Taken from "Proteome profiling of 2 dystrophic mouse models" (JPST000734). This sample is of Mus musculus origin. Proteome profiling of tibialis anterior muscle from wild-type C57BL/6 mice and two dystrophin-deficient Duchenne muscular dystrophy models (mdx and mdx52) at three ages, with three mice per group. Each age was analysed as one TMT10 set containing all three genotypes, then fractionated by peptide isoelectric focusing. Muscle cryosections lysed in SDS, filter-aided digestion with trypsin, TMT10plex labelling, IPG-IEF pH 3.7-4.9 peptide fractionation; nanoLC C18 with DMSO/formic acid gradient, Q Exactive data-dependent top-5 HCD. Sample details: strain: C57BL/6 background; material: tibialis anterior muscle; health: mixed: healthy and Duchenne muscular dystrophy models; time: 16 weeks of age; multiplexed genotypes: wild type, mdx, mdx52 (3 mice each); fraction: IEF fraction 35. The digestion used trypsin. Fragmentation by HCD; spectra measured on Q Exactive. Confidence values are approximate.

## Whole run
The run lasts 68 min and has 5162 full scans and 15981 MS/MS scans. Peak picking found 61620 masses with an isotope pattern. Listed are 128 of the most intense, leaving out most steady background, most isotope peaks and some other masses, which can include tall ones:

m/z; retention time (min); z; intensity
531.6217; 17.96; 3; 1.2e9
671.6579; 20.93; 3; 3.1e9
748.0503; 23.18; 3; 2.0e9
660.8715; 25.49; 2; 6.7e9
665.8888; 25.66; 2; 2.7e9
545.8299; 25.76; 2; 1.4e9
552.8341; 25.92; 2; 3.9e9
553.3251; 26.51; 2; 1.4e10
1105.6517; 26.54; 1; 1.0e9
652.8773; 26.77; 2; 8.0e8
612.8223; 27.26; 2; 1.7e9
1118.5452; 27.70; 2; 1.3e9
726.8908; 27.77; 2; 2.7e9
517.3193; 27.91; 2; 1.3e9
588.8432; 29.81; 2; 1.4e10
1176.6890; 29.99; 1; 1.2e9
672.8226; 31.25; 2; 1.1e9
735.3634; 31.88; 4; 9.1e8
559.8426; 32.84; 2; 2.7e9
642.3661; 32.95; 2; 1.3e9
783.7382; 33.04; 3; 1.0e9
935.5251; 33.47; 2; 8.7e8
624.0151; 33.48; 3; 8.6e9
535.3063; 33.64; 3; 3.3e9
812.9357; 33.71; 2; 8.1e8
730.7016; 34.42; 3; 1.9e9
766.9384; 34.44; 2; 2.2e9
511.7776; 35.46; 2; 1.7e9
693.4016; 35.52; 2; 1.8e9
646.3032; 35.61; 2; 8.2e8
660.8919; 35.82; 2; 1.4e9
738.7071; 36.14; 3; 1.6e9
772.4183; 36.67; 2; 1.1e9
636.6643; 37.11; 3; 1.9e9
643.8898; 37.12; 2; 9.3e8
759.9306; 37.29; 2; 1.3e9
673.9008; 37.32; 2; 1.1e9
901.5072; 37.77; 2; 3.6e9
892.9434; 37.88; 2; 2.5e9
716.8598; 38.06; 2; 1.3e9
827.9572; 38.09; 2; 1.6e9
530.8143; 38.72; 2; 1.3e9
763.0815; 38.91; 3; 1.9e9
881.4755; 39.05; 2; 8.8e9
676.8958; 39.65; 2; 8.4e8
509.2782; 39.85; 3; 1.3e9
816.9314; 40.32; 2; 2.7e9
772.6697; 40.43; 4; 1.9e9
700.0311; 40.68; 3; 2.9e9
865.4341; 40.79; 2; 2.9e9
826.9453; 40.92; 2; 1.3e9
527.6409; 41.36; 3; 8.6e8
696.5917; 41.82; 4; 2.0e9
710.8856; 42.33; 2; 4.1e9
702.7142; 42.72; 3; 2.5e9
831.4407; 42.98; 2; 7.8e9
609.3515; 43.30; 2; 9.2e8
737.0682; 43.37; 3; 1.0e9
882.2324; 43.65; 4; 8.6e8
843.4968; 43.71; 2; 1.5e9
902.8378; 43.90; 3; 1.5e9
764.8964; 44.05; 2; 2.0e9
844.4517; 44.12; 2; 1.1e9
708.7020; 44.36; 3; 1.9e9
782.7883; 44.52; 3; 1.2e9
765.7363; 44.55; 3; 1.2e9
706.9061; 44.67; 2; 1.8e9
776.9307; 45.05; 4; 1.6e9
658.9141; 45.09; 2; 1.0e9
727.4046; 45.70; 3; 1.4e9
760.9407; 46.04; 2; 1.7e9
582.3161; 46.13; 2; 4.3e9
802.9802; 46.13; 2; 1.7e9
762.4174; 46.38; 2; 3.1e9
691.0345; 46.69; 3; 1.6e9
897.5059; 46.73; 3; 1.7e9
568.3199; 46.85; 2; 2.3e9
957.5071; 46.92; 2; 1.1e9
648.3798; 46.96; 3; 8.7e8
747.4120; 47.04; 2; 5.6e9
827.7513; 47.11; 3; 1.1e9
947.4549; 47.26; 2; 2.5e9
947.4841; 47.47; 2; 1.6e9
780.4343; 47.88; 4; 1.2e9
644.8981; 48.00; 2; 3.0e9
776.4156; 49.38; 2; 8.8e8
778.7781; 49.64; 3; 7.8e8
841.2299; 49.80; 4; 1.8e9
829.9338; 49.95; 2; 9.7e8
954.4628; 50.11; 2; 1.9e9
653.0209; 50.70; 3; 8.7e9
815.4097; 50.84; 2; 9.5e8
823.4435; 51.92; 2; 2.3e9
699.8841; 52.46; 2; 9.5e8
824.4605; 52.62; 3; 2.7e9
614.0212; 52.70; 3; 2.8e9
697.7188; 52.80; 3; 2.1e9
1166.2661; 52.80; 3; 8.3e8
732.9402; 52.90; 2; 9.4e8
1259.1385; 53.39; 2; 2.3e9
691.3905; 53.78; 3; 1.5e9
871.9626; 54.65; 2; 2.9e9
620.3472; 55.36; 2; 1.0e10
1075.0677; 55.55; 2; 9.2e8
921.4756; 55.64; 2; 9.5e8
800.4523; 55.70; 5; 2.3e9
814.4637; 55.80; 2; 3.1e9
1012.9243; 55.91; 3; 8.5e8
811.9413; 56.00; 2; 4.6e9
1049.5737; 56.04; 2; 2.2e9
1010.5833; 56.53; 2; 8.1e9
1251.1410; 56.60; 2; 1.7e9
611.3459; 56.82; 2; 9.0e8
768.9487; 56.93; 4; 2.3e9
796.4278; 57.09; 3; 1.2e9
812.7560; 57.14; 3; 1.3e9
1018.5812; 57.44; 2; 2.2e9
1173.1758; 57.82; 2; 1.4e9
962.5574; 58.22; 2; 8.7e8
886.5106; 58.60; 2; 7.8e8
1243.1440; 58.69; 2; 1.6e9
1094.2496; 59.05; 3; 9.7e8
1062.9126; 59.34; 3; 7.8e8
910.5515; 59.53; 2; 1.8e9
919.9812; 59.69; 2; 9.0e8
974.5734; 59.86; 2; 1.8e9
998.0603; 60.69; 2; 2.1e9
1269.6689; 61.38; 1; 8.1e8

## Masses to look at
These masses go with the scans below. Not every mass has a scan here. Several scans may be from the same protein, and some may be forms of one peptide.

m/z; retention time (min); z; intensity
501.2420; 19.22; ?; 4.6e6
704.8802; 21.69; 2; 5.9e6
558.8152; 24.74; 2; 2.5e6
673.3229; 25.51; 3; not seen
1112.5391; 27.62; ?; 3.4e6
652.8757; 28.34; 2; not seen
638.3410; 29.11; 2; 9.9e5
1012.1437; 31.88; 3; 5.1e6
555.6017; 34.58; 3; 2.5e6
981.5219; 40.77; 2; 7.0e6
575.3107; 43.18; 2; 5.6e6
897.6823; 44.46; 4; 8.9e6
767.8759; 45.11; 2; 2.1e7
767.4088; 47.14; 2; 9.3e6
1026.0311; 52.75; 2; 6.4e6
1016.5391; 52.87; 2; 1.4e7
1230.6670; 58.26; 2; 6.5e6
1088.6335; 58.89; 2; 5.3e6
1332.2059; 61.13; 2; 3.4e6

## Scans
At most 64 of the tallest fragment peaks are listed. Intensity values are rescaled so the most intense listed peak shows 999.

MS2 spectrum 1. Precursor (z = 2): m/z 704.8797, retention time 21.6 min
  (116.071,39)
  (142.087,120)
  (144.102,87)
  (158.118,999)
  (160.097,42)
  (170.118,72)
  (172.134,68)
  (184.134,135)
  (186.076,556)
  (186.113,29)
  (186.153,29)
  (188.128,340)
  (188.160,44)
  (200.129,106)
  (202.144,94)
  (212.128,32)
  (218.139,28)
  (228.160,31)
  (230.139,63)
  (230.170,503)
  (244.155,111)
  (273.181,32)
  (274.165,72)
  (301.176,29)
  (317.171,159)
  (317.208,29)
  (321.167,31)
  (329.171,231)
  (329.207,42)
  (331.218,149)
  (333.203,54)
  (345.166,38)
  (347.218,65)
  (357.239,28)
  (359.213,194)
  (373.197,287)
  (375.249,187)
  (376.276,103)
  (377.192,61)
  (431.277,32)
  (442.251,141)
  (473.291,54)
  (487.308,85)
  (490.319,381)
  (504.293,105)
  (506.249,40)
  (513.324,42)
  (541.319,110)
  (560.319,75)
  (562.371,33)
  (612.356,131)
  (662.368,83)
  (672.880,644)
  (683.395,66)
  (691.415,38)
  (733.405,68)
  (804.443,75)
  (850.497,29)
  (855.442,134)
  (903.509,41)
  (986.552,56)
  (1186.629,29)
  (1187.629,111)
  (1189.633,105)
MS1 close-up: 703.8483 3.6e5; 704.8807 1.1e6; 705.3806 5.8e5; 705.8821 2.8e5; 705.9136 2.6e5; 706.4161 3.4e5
Fragment ions: 376.276 [y1 +K[TMT6plex]], 490.319 [y2 +N], 662.368 [y4 +GD], 733.405 [y5 +A], 804.443 [y6 +A], 903.509 [y7 +V], 359.213 [b1 +[TMT6plex]-E], 506.249 [b2 +M[Oxidation]], 473.291 [y2-NH3], 986.552 [y8-CH4SO], 442.251 [b2-CH4SO], 541.319 [b3-CH4SO], 612.356 [b4-CH4SO], 683.395 [b5-CH4SO], 855.442 [b7-CH4SO], 331.218 [a1], 672.880 [prec-CH4SO++], 230.170 [tag ion]
Interpretation: [TMT6plex]-EM[Oxidation]VAAGDNK[TMT6plex]
Match probability: 90%
Runners-up: -
From: Glutaminase kidney isoform, mitochondrial (Gls, D3Z7P3)

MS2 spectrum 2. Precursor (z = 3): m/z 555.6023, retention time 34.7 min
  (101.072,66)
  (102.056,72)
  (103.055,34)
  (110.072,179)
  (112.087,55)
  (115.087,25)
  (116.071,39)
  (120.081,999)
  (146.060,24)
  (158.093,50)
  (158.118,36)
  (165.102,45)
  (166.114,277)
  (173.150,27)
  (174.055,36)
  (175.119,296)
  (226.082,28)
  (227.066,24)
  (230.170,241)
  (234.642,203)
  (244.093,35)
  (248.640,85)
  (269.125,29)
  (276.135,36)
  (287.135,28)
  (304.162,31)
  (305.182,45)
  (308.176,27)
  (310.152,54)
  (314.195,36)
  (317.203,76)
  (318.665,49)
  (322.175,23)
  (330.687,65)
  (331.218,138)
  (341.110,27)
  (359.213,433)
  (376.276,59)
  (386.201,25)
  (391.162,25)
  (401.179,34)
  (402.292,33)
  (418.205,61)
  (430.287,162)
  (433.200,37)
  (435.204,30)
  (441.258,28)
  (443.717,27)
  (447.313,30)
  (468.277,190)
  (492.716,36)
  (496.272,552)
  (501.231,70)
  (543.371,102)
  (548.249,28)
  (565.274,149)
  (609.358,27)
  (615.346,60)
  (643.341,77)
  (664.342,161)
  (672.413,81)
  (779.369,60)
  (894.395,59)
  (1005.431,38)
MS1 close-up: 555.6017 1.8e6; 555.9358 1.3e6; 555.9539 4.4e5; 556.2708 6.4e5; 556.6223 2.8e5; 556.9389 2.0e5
Fragment ions: 175.119 [y1 +R], 304.162 [y2 +E], 418.205 [y3 +N], 565.274 [y4 +F], 664.342 [y5 +V], 779.369 [y6 +D], 894.395 [y7 +D], 359.213 [b1 +[TMT6plex]-E], 496.272 [b2 +H], 248.640 [b2++], 643.341 [b3 +F], 322.175 [b3++], 386.201 [b4++ +Q], 443.717 [b5++ +D], 501.231 [b6++ +D], 158.093 [y1-NH3], 287.135 [y2-NH3], 401.179 [y3-NH3], 548.249 [y4-NH3], 1005.431 [y8-NH3], 435.204 [b5-NH3++], 492.716 [b6-NH3++], 331.218 [a1], 468.277 [a2], 615.346 [a3], 244.093 [int QD], 276.135 [int FQ], 391.162 [int FQD], 101.072 [Q immonium], 102.056 [E immonium], 110.072 [H immonium], 112.087 [R-NH3 immonium], 120.081 [F immonium], 230.170 [tag ion]
Interpretation: [TMT6plex]-EHFQDDVFNER
Match probability: 99%
Runners-up: -
From: Nicotinamide phosphoribosyltransferase (Nampt, Q99KQ4)

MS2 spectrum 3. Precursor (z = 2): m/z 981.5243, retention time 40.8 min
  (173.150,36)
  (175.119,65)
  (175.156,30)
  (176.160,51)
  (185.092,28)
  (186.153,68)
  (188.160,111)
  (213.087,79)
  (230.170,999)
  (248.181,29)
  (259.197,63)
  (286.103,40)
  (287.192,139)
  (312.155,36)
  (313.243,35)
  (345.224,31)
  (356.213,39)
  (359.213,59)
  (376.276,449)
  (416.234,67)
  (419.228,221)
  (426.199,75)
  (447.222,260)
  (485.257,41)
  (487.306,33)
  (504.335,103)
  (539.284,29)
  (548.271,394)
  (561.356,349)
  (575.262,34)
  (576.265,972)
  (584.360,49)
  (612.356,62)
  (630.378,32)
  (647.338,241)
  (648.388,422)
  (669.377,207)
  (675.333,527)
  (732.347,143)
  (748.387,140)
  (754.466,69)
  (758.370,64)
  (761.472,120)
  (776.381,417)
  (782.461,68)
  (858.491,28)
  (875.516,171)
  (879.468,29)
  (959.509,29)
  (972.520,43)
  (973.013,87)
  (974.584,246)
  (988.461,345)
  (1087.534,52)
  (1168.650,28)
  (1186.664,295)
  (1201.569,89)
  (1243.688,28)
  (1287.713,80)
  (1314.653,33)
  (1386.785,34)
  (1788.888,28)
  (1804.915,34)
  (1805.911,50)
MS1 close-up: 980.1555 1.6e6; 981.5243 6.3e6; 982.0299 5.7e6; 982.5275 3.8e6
Fragment ions: 376.276 [y1 +K[TMT6plex]], 504.335 [y2 +Q], 561.356 [y3 +G], 648.388 [y4 +S], 761.472 [y5 +I], 875.516 [y6 +N], 974.584 [y7 +V], 1186.664 [y9 +PD], 1287.713 [y10 +T], 1386.785 [y11 +V], 287.192 [b1 +[TMT6plex]-G], 447.222 [b2 +C[Carbamidomethyl]], 576.265 [b3 +E], 675.333 [b4 +V], 776.381 [b5 +T], 988.461 [b7 +PD], 1087.534 [b8 +V], 1201.569 [b9 +N], 1314.653 [b10 +I], 487.306 [y2-NH3], 630.378 [y4-H2O], 858.491 [y6-NH3], 1168.650 [y9-H2O], 758.370 [b5-H2O], 259.197 [a1], 419.228 [a2], 548.271 [a3], 647.338 [a4], 748.387 [a5], 972.520 [prec-H2O++], 973.013 [prec-NH3++], 185.092 [int PD-CO], 213.087 [int PD], 312.155 [int PDV], 426.199 [int PDVN], 539.284 [int PDVNI], 230.170 [tag ion]
Interpretation: [TMT6plex]-GC[Carbamidomethyl]EVTPDVNISGQK[TMT6plex]
Match probability: 99%
Runners-up: -
From: Fermitin family homolog 2 (Fermt2, Q8CIB5)

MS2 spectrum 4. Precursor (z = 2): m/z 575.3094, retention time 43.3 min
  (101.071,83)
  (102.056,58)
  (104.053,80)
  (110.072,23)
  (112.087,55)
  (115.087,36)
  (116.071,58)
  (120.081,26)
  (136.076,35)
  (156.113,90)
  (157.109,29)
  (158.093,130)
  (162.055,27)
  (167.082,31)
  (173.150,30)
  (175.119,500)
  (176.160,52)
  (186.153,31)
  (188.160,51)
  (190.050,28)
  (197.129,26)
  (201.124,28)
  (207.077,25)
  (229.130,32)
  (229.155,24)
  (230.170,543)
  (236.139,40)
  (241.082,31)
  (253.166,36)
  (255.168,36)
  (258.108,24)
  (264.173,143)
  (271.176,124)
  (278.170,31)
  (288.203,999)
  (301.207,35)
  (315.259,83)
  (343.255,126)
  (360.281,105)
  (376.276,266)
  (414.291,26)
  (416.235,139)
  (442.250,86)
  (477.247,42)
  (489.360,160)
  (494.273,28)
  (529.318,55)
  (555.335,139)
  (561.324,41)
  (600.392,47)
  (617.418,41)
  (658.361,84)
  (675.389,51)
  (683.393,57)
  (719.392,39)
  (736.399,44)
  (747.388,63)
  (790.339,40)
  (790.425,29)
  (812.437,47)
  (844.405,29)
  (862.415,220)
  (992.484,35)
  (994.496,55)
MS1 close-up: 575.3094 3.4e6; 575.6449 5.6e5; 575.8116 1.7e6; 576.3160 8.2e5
Fragment ions: 175.119 [y1 +R], 288.203 [y2 +L], 343.255 [b1 +[TMT6plex]-I], 561.324 [b2 +W[Dioxidation]], 747.388 [b4 +GE], 862.415 [b5 +D], 157.109 [y1-H2O], 158.093 [y1-NH3], 271.176 [y2-NH3], 790.339 [y6-NH3], 844.405 [b5-H2O], 315.259 [a1], 719.392 [a4], 102.056 [E immonium], 112.087 [R-NH3 immonium], 230.170 [tag ion]
Interpretation: [TMT6plex]-IW[Dioxidation]GEDLR
Match probability: 90%
Runners-up: -
From: Nicotinamide phosphoribosyltransferase (Nampt, Q99KQ4)

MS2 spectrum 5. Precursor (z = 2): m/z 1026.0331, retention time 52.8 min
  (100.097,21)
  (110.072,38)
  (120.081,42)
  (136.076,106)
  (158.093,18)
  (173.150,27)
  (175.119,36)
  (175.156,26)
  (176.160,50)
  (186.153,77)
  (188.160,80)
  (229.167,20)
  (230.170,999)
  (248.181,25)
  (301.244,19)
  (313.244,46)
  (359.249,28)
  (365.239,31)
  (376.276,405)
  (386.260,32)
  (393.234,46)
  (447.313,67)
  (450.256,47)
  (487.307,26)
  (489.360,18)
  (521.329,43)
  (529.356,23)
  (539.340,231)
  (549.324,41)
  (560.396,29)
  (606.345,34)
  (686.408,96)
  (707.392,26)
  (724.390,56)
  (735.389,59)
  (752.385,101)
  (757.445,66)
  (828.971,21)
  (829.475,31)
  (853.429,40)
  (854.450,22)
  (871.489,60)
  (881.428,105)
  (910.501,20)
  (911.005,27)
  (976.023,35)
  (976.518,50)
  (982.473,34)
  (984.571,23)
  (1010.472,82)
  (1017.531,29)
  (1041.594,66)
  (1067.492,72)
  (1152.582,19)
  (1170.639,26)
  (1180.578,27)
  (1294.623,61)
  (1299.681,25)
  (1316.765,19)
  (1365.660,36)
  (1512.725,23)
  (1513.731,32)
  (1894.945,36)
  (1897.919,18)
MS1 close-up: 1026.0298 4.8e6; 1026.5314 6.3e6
Fragment ions: 376.276 [y1 +K[TMT6plex]], 539.340 [y2 +Y], 686.408 [y3 +F], 757.445 [y4 +A], 871.489 [y5 +N], 984.571 [y6 +L], 1041.594 [y7 +G], 1170.639 [y8 +E], 1299.681 [y9 +E], 752.385 [b3 +[TMT6plex]-MYK[Succinyl]], 881.428 [b4 +E], 1010.472 [b5 +E], 1067.492 [b6 +G], 1180.578 [b7 +L], 1294.623 [b8 +N], 1365.660 [b9 +A], 1512.725 [b10 +F], 359.249 [y1-NH3], 521.329 [y2-H2O], 724.390 [a3], 853.429 [a4], 982.473 [a5], 1152.582 [a7], 120.081 [F immonium], 136.076 [Y immonium], 230.170 [tag ion], 1513.731 [b10 iso1]
Interpretation: [TMT6plex]-MYK[Succinyl]EEGLNAFYK[TMT6plex]
Match probability: 85%
Runners-up: -
From: Solute carrier family 25 member 3 (Slc25a3, Q8VEM8)

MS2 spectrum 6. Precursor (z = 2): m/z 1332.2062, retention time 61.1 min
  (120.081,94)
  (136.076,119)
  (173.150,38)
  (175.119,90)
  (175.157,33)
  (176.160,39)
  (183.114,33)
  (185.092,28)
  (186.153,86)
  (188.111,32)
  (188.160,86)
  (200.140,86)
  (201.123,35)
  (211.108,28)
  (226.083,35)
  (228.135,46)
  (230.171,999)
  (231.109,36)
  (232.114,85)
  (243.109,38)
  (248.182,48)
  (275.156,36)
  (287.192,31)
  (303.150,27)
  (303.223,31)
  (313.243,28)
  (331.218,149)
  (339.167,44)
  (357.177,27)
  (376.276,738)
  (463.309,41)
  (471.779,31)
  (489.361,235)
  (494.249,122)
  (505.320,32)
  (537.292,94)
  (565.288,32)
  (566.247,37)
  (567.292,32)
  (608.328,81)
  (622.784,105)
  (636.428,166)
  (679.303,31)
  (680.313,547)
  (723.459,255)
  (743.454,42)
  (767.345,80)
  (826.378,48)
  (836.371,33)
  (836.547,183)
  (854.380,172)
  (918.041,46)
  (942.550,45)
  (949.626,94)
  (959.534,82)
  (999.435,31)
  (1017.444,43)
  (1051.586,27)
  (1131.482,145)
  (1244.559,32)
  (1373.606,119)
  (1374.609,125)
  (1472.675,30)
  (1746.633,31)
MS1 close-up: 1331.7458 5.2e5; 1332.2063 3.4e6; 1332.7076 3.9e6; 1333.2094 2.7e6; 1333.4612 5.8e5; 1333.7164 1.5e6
Fragment ions: 376.276 [y1 +K[TMT6plex]], 489.361 [y2 +L], 636.428 [y3 +F], 723.459 [y4 +S], 836.547 [y5 +L], 949.626 [y6 +I], 331.218 [b1 +[TMT6plex]-T], 494.249 [b2 +M[Dioxidation]], 565.288 [b3 +A], 680.313 [b4 +D], 767.345 [b5 +S], 854.380 [b6 +S], 1017.444 [b7 +Y], 1131.482 [b8 +N], 1244.559 [b9 +L], 1373.606 [b10 +E], 1472.675 [b11 +V], 836.371 [b6-H2O], 999.435 [b7-H2O], 303.223 [a1], 537.292 [a3], 826.378 [a6], 183.114 [int LS-H2O], 200.140 [int NL-CO], 201.123 [int LS], 228.135 [int NL], 243.109 [int QN], 339.167 [int NLE-H2O], 357.177 [int NLE], 120.081 [F immonium], 136.076 [Y immonium], 230.171 [tag ion], 1374.609 [b10 iso1]
Interpretation: [TMT6plex]-TM[Dioxidation]ADSSYNLEVQNILSFLK[TMT6plex]
Match probability: 90%
Runners-up: -
From: Fermitin family homolog 2 (Fermt2, Q8CIB5)

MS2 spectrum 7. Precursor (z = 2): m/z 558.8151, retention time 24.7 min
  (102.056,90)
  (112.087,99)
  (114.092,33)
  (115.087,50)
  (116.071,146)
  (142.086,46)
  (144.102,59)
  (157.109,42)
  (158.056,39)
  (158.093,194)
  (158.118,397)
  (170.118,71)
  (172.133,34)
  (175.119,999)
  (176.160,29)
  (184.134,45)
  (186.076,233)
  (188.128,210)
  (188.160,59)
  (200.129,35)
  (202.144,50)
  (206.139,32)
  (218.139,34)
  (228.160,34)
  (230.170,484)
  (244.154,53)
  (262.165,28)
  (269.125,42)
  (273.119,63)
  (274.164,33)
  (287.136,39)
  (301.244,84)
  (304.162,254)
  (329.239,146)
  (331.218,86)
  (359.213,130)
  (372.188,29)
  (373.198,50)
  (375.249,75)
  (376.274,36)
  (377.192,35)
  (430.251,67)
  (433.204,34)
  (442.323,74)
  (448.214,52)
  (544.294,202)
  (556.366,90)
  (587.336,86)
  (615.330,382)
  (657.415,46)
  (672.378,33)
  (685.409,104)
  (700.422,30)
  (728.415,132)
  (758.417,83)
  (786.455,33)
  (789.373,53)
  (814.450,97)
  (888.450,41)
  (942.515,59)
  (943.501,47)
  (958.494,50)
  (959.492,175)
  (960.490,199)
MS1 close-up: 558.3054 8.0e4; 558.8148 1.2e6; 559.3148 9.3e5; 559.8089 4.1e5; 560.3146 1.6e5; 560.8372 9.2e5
Fragment ions: 175.119 [y1 +R], 758.417 [y7], 359.213 [b1 +[TMT6plex]-E], 430.251 [b2 +A], 544.294 [b3 +N], 615.330 [b4 +A], 728.415 [b5 +I], 942.515 [b7 +VD], 157.109 [y1-H2O], 158.093 [y1-NH3], 273.119 [y2-NH3], 372.188 [y3-NH3], 331.218 [a1], 587.336 [a4], 700.422 [a5], 102.056 [E immonium], 112.087 [R-NH3 immonium], 230.170 [tag ion]
Interpretation: [TMT6plex]-EANAIVDR
Match probability: 99%
Runners-up: -
From: Nesprin-2 (Syne2, Q6ZWQ0)

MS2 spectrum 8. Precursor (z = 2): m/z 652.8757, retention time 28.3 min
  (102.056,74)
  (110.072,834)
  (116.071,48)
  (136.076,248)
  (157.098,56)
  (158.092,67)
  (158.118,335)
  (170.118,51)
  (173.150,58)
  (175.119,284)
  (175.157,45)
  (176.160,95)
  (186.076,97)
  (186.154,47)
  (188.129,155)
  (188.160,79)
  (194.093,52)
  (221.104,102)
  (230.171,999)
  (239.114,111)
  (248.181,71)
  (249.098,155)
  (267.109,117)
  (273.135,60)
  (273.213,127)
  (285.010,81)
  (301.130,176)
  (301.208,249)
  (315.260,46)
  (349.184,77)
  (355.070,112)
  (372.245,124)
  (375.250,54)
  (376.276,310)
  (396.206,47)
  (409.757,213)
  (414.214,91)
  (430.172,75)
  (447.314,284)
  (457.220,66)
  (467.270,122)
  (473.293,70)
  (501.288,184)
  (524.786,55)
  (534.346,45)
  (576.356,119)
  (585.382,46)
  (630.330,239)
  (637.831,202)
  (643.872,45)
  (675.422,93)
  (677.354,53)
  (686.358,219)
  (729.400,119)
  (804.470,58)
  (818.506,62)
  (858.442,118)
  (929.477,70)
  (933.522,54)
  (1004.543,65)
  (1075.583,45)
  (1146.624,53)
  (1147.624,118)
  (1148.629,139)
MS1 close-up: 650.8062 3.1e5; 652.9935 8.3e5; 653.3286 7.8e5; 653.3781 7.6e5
Fragment ions: 376.276 [y1 +K[TMT6plex]], 447.314 [y2 +A], 576.356 [y3 +E], 675.422 [y4 +V], 804.470 [y5 +E], 1004.543 [y7 +AE], 301.208 [b1 +[TMT6plex]-A], 372.245 [b2 +A], 501.288 [b3 +E], 630.330 [b4 +E], 729.400 [b5 +V], 858.442 [b6 +E], 929.477 [b7 +A], 273.213 [a1], 473.293 [a3], 643.872 [prec-H2O++], 102.056 [E immonium], 230.171 [tag ion]
Interpretation: [TMT6plex]-AAEEVEAK[TMT6plex]
Match probability: 99%
Runners-up: -
From: MICOS complex subunit Mic19 (Chchd3, Q9CRB9)

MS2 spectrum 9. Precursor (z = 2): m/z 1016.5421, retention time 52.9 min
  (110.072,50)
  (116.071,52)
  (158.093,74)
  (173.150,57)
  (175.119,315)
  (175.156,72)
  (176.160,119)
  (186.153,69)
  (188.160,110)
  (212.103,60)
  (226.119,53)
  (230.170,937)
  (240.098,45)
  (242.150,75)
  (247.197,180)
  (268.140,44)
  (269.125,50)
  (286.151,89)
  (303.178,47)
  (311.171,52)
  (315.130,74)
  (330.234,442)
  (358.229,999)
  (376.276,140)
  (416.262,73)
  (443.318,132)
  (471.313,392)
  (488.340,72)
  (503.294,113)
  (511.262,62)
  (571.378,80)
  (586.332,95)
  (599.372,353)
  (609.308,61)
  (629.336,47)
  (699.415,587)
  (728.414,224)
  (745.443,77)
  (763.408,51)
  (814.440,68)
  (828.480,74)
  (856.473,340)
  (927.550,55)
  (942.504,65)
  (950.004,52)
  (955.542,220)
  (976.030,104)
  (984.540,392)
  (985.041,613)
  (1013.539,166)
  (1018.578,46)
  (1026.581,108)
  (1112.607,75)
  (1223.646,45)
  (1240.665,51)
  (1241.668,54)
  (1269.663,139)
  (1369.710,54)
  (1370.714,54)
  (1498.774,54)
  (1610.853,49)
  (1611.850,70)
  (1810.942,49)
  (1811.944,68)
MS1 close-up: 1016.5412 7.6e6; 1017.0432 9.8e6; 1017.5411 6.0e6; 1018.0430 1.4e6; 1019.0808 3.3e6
Fragment ions: 175.119 [y1 +R], 303.178 [y2 +Q], 416.262 [y3 +L], 503.294 [y4 +S], 763.408 [y6 +LM[Oxidation]], 358.229 [b1 +[TMT6plex]-Q], 471.313 [b2 +L], 599.372 [b3 +Q], 728.414 [b4 +E], 856.473 [b5 +Q], 955.542 [b6 +V], 1026.581 [b7 +A], 1269.663 [b9 +QD], 158.093 [y1-NH3], 286.151 [y2-NH3], 586.332 [y5-CH4SO], 699.415 [y6-CH4SO], 814.440 [y7-CH4SO], 942.504 [y8-CH4SO], 1013.539 [y9-CH4SO], 1112.607 [y10-CH4SO], 1240.665 [y11-CH4SO], 1369.710 [y12-CH4SO], 1610.853 [y14-CH4SO], 330.234 [a1], 443.318 [a2], 571.378 [a3], 828.480 [a5], 927.550 [a6], 1241.668 [a9], 984.540 [prec-CH4SO++], 242.150 [int LQ], 315.130 [int AQD], 230.170 [tag ion], 985.041 [prec-CH4SO++ iso1], 1370.714 [y12-CH4SO iso1], 1611.850 [y14-CH4SO iso1]
Interpretation: [TMT6plex]-QLQEQVAQDLM[Oxidation]SLQR
Match probability: 99%
Runners-up: -
From: Nesprin-2 (Syne2, Q6ZWQ0)

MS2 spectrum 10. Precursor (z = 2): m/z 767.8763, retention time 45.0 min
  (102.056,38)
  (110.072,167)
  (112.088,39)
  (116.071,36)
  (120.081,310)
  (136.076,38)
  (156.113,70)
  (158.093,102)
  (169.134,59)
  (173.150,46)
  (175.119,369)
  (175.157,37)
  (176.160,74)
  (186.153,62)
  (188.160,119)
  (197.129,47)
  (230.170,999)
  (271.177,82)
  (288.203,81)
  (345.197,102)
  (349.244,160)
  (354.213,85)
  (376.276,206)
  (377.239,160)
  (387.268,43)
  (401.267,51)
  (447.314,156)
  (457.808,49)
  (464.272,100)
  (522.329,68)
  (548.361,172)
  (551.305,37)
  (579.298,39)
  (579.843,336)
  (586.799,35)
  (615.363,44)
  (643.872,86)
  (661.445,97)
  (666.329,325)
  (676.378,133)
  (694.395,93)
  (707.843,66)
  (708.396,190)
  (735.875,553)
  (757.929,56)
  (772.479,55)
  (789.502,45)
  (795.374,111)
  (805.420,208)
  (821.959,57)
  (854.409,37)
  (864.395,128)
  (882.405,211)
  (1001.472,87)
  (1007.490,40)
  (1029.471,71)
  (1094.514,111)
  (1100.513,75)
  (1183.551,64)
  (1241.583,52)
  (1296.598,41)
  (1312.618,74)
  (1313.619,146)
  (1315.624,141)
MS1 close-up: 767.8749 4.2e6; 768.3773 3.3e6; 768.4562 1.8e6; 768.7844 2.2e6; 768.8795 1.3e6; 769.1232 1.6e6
Fragment ions: 175.119 [y1 +R], 288.203 [y2 +I], 377.239 [b1 +[TMT6plex]-F], 464.272 [b2 +S], 551.305 [b3 +S], 666.329 [b4 +D], 795.374 [b5 +E], 882.405 [b6 +S], 1029.471 [b7 +F], 1100.513 [b8 +A], 158.093 [y1-NH3], 271.177 [y2-NH3], 676.378 [y6-CH4SO], 805.420 [y7-CH4SO], 1094.514 [y10-CH4SO], 864.395 [b6-H2O], 1183.551 [b9-CH4SO], 349.244 [a1], 854.409 [a6], 1001.472 [a7], 735.875 [prec-CH4SO++], 102.056 [E immonium], 112.088 [R-NH3 immonium], 120.081 [F immonium], 230.170 [tag ion]
Interpretation: [TMT6plex]-FSSDESFAM[Oxidation]IR
Match probability: 99%
Runners-up: -
From: Succinyl-CoA:3-ketoacid coenzyme A transferase 1, mitochondrial (Oxct1, Q9D0K2)

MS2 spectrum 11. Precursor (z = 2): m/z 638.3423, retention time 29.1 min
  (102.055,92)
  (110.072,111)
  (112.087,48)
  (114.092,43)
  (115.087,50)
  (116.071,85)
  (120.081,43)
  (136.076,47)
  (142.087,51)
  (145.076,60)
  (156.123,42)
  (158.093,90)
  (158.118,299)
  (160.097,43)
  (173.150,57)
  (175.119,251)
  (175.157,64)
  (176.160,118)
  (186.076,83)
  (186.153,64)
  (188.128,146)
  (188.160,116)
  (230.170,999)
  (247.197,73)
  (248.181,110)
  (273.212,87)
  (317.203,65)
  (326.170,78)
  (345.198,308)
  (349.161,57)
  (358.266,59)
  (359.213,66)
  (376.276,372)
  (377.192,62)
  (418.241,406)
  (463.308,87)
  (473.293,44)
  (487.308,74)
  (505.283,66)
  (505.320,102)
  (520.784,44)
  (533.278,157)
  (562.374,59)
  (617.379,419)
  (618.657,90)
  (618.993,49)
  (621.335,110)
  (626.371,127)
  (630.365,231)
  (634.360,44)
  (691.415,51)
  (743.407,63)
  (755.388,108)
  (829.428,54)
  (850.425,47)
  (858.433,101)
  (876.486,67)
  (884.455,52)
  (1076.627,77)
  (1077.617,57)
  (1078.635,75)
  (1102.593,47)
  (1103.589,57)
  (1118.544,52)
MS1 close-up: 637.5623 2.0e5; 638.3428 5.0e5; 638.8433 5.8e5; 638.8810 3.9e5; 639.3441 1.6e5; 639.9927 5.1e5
Fragment ions: 175.119 [y1 +R], 418.241 [y4 +VGS], 317.203 [b1 +[TMT6plex]-S], 533.278 [b3 +SE], 743.407 [b5 +PL], 858.433 [b6 +D], 158.093 [y1-NH3], 505.283 [a3], 102.055 [E immonium], 112.087 [R-NH3 immonium], 230.170 [tag ion]
Interpretation: [TMT6plex]-SSEPLDVGSR
Match probability: 98%
Runners-up: -
From: Synaptojanin-2 (Synj2, Q9D2G5)

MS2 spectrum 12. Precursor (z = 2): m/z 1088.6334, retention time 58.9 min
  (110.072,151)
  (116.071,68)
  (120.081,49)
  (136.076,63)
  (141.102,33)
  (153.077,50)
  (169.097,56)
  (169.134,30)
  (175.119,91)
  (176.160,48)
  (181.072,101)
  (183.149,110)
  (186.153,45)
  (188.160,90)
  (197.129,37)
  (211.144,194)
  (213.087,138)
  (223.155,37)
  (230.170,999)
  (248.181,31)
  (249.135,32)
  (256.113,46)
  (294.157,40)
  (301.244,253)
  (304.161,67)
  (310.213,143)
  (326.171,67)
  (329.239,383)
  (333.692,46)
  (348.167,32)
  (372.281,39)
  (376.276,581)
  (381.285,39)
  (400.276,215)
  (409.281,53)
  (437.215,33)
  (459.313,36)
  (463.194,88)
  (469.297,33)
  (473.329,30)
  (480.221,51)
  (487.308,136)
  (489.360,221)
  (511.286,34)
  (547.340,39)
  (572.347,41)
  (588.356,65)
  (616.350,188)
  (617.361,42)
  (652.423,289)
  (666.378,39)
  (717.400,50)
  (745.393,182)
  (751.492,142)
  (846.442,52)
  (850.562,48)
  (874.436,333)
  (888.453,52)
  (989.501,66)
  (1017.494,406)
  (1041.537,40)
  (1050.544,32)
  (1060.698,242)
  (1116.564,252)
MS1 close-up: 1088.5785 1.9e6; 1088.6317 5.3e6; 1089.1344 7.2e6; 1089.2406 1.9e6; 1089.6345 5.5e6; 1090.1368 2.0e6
Fragment ions: 376.276 [y1 +K[TMT6plex]], 489.360 [y2 +L], 652.423 [y3 +Y], 751.492 [y4 +V], 850.562 [y5 +V], 1060.698 [y7 +PL], 329.239 [b1 +[TMT6plex]-V], 400.276 [b2 +A], 487.308 [b3 +S], 616.350 [b4 +E], 745.393 [b5 +E], 874.436 [b6 +E], 1017.494 [b7 +E[Methyl]], 1116.564 [b8 +V], 469.297 [b3-H2O], 301.244 [a1], 372.281 [a2], 459.313 [a3], 588.356 [a4], 717.400 [a5], 846.442 [a6], 989.501 [a7], 169.134 [int VP-CO], 183.149 [int PL-CO], 197.129 [int VP], 211.144 [int PL], 310.213 [int VPL], 409.281 [int VPLV], 572.347 [int PLVVY], 136.076 [Y immonium], 230.170 [tag ion]
Interpretation: [TMT6plex]-VASEEEE[Methyl]VPLVVYLK[TMT6plex]
Match probability: 55%
Runners-up: [TMT6plex]-VASEEE[Methyl]EVPLVVYLK[TMT6plex], probability 30%
Too few site-determining ions to place the modification firmly.
From: Synaptopodin (Synpo, Q8CC35)

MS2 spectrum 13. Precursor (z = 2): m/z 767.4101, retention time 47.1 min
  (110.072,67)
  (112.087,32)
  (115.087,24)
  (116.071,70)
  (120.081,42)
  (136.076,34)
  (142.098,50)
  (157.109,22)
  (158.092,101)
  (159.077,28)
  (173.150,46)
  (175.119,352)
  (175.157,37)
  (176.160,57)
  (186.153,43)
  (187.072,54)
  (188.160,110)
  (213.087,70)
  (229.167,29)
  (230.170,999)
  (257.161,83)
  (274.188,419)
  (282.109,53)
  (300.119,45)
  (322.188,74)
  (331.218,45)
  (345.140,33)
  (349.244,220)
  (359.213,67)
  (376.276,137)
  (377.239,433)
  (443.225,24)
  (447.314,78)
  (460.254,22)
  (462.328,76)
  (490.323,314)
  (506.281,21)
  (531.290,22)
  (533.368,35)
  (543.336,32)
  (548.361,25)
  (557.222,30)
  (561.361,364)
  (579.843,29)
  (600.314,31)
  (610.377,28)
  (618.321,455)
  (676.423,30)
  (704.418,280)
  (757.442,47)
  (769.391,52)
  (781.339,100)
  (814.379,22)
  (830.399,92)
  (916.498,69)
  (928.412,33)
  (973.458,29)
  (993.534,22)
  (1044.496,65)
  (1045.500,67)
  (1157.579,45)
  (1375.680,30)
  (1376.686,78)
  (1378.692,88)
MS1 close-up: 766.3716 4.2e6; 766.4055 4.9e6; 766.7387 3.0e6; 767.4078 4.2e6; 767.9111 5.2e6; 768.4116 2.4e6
Fragment ions: 175.119 [y1 +R], 274.188 [y2 +V], 460.254 [y4 +GE], 531.290 [y5 +A], 618.321 [y6 +S], 830.399 [y8 +PD], 973.458 [y9 +E[Methyl]], 1044.496 [y10 +A], 1157.579 [y11 +L], 377.239 [b1 +[TMT6plex]-F], 490.323 [b2 +L], 561.361 [b3 +A], 704.418 [b4 +E[Methyl]], 916.498 [b6 +PD], 157.109 [y1-H2O], 158.092 [y1-NH3], 257.161 [y2-NH3], 443.225 [y4-NH3], 600.314 [y6-H2O], 349.244 [a1], 462.328 [a2], 533.368 [a3], 676.423 [a4], 159.077 [int SA], 187.072 [int GE], 213.087 [int PD], 282.109 [int PDS-H2O], 300.119 [int PDS], 345.140 [int SAGE], 557.222 [int PDSAGE], 112.087 [R-NH3 immonium], 120.081 [F immonium], 230.170 [tag ion], 1045.500 [y10 iso1]
Interpretation: [TMT6plex]-FLAE[Methyl]PDSAGEVR
Match probability: 90%
Runners-up: -
From: Kelch-like protein 40 (Klhl40, Q9D783)

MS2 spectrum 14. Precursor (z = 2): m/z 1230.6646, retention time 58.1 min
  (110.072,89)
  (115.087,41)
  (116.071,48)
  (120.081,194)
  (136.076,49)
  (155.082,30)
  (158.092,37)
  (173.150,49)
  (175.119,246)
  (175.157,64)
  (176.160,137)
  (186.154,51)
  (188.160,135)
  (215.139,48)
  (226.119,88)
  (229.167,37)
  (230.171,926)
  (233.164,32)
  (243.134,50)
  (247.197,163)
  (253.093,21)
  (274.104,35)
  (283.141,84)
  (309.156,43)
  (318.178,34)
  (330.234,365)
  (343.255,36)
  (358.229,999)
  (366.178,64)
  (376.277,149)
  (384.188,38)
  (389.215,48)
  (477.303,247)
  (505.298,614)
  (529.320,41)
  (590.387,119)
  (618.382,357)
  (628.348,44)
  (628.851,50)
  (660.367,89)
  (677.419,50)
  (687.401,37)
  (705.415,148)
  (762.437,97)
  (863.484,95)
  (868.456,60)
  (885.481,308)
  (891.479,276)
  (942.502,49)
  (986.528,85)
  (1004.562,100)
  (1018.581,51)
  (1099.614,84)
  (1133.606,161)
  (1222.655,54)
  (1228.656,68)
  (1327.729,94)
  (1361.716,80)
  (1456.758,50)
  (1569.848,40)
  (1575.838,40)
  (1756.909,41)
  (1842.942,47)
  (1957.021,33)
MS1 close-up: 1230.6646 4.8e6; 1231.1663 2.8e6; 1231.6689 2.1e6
Fragment ions: 175.119 [y1 +R], 318.178 [y2 +E[Methyl]], 389.215 [y3 +A], 660.367 [y6 +GTL], 885.481 [y8 +PQ], 986.528 [y9 +T], 1099.614 [y10 +L], 1228.656 [y11 +E], 1327.729 [y12 +V], 1456.758 [y13 +E], 1569.848 [y14 +L], 1842.942 [y17 +SGE], 358.229 [b1 +[TMT6plex]-Q], 505.298 [b2 +F], 618.382 [b3 +L], 705.415 [b4 +S], 762.437 [b5 +G], 891.479 [b6 +E], 1004.562 [b7 +L], 1133.606 [b8 +E], 1361.716 [b10 +VE], 1575.838 [b12 +LT], 158.092 [y1-NH3], 868.456 [y8-NH3], 687.401 [b4-H2O], 330.234 [a1], 477.303 [a2], 590.387 [a3], 677.419 [a4], 863.484 [a6], 215.139 [int LT], 226.119 [int PQ], 243.134 [int EL], 274.104 [int SGE], 283.141 [int PQG], 384.188 [int TPQG], 120.081 [F immonium], 230.171 [tag ion]
Interpretation: [TMT6plex]-QFLSGELEVELTPQGTLAE[Methyl]R
Match probability: 90%
Runners-up: -
From: Succinyl-CoA:3-ketoacid coenzyme A transferase 1, mitochondrial (Oxct1, Q9D0K2)

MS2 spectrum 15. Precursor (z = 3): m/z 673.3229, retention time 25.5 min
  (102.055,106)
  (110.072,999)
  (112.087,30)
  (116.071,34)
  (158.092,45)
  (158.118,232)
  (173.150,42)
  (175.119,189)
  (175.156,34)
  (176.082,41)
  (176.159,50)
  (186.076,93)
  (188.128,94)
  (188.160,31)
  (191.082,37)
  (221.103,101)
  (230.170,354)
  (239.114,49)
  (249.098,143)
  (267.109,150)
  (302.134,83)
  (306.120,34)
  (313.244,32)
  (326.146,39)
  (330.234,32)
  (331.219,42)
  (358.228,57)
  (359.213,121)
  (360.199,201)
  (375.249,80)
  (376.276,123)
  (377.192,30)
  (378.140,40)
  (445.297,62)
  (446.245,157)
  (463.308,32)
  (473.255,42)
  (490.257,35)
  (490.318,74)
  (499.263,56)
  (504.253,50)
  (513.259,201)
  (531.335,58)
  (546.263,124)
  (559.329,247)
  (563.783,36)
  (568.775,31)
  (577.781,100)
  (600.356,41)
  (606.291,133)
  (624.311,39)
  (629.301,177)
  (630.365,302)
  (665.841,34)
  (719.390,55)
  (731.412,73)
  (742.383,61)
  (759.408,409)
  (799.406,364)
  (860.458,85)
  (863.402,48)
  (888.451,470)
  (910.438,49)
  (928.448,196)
Fragment ions: 175.119 [y1 +R], 360.199 [y3 +GQ], 546.263 [y5 +GE], 863.402 [y8 +GLM[Oxidation]], 359.213 [b1 +[TMT6plex]-E], 446.245 [b2 +S], 559.329 [b3 +L], 630.365 [b4 +A], 759.408 [b5 +E], 888.451 [b6 +E], 513.259 [b7++ +H], 577.781 [b8++ +E], 606.291 [b9++ +G], 158.092 [y1-NH3], 629.301 [y6-CH4SO], 742.383 [y7-CH4SO], 799.406 [y8-CH4SO], 928.448 [y9-CH4SO], 504.253 [b7-H2O++], 568.775 [b8-H2O++], 331.219 [a1], 531.335 [a3], 731.412 [a5], 860.458 [a6], 239.114 [int EH-CO], 249.098 [int EH-H2O], 267.109 [int EH], 102.055 [E immonium], 110.072 [H immonium], 112.087 [R-NH3 immonium], 230.170 [tag ion]
Interpretation: [TMT6plex]-ESLAEEHEGLM[Oxidation]GEGQR selected as M+1
Match probability: 99%
Runners-up: -
From: Cleavage and polyadenylation specificity factor subunit 1 (Cpsf1, Q9EPU4)

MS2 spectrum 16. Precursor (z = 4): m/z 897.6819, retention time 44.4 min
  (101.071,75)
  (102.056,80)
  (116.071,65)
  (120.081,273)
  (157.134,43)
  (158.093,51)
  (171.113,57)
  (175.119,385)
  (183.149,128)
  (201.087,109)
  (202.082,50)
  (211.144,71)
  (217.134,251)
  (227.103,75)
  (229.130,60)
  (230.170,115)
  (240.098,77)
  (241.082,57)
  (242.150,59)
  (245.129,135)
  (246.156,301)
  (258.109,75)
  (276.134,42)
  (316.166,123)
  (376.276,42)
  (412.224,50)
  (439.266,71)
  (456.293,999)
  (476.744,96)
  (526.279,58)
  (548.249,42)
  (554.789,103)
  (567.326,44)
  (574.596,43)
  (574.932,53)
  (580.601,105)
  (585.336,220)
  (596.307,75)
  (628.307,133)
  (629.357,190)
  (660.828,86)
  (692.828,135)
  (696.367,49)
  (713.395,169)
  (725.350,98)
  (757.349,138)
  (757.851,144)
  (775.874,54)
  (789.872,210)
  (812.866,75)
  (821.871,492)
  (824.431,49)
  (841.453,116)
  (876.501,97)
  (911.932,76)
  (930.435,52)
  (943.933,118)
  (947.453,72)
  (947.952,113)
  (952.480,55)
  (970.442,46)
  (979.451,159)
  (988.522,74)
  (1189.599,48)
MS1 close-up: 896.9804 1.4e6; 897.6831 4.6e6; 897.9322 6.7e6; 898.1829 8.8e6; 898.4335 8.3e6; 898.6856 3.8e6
Fragment ions: 175.119 [y1 +R], 246.156 [y2 +A], 456.293 [y4 +PI], 585.336 [y5 +E], 713.395 [y6 +Q], 841.453 [y7 +Q], 988.522 [y8 +F], 1189.599 [y10 +SN], 629.357 [b3 +[TMT6plex]-QRD], 412.224 [b5++ +HG], 952.480 [b6 +E], 476.744 [b6++], 526.279 [b7++ +V], 554.789 [b8++ +G], 628.307 [b9++ +M[Oxidation]], 692.828 [b10++ +E], 757.349 [b11++ +E], 821.871 [b12++ +E], 548.249 [b12+++], 580.601 [b13+++ +P], 943.933 [b14++ +F], 979.451 [b15++ +A], 158.093 [y1-NH3], 229.130 [y2-NH3], 439.266 [y4-NH3], 567.326 [y5-H2O], 696.367 [y6-NH3], 824.431 [y7-NH3], 812.866 [b12-H2O++], 970.442 [b15-H2O++], 171.113 [int LG], 183.149 [int PI-CO], 201.087 [int AE], 202.082 [int SN], 211.144 [int PI], 217.134 [int PF-CO], 227.103 [int EP], 240.098 [int QE-H2O], 242.150 [int ALG], 245.129 [int PF], 258.109 [int QE], 276.134 [int FQ], 316.166 [int PFA], 101.071 [Q immonium], 102.056 [E immonium], 120.081 [F immonium], 230.170 [tag ion], 757.851 [b11++ iso1]
Interpretation: [TMT6plex]-QRDHGEVGM[Oxidation]EEEPFALGAEASNFQQEPIAR
Match probability: 99%
Runners-up: -
From: Synaptopodin (Synpo, Q8CC35)

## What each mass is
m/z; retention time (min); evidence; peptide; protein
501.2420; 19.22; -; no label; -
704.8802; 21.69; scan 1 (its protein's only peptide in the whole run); [TMT6plex]-EM[Oxidation]VAAGDNK[TMT6plex]; Gls (rests on one peptide)
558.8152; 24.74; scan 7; [TMT6plex]-EANAIVDR; Syne2
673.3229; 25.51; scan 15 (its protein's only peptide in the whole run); [TMT6plex]-ESLAEEHEGLM[Oxidation]GEGQR selected as M+1; Cpsf1 (rests on one peptide)
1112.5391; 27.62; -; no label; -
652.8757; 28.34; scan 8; [TMT6plex]-AAEEVEAK[TMT6plex]; Chchd3
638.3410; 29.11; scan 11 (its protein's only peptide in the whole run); [TMT6plex]-SSEPLDVGSR; Synj2 (rests on one peptide)
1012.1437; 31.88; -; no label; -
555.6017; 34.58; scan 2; [TMT6plex]-EHFQDDVFNER; Nampt
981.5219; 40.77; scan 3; [TMT6plex]-GC[Carbamidomethyl]EVTPDVNISGQK[TMT6plex]; Fermt2
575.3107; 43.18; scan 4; [TMT6plex]-IW[Dioxidation]GEDLR; Nampt
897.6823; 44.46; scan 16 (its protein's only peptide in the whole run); [TMT6plex]-QRDHGEVGM[Oxidation]EEEPFALGAEASNFQQEPIAR; Synpo (rests on one peptide)
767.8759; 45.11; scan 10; [TMT6plex]-FSSDESFAM[Oxidation]IR; Oxct1
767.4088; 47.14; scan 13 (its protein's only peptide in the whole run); [TMT6plex]-FLAE[Methyl]PDSAGEVR; Klhl40 (rests on one peptide)
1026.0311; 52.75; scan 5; [TMT6plex]-MYK[Succinyl]EEGLNAFYK[TMT6plex]; Slc25a3
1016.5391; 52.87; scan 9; [TMT6plex]-QLQEQVAQDLM[Oxidation]SLQR; Syne2
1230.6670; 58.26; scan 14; [TMT6plex]-QFLSGELEVELTPQGTLAE[Methyl]R; Oxct1
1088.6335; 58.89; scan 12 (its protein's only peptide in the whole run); [TMT6plex]-VASEEEE[Methyl]VPLVVYLK[TMT6plex] (site uncertain); Synpo (rests on one peptide)
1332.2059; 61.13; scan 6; [TMT6plex]-TM[Dioxidation]ADSSYNLEVQNILSFLK[TMT6plex]; Fermt2

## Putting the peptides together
- Scans 2 and 4: 2 peptides of Nicotinamide phosphoribosyltransferase (Nampt, Q99KQ4). These scans cover residues 89-99 and 290-296 of its 491 residues.
- Scans 3 and 6: 2 peptides of Fermitin family homolog 2 (Fermt2, Q8CIB5). These scans cover residues 425-438 and 479-497 of its 680 residues.
- Scans 7 and 9: 2 peptides of Nesprin-2 (Syne2, Q6ZWQ0). These scans cover residues 1609-1616 and 6740-6754 of its 6874 residues.
- Scans 10 and 14: 2 peptides of Succinyl-CoA:3-ketoacid coenzyme A transferase 1, mitochondrial (Oxct1, Q9D0K2). These scans cover residues 125-144 and 380-390 of its 520 residues.
- Scans 12 and 16: 2 peptides of Synaptopodin (Synpo, Q8CC35). These scans cover residues 256-270 and 639-668 of its 929 residues.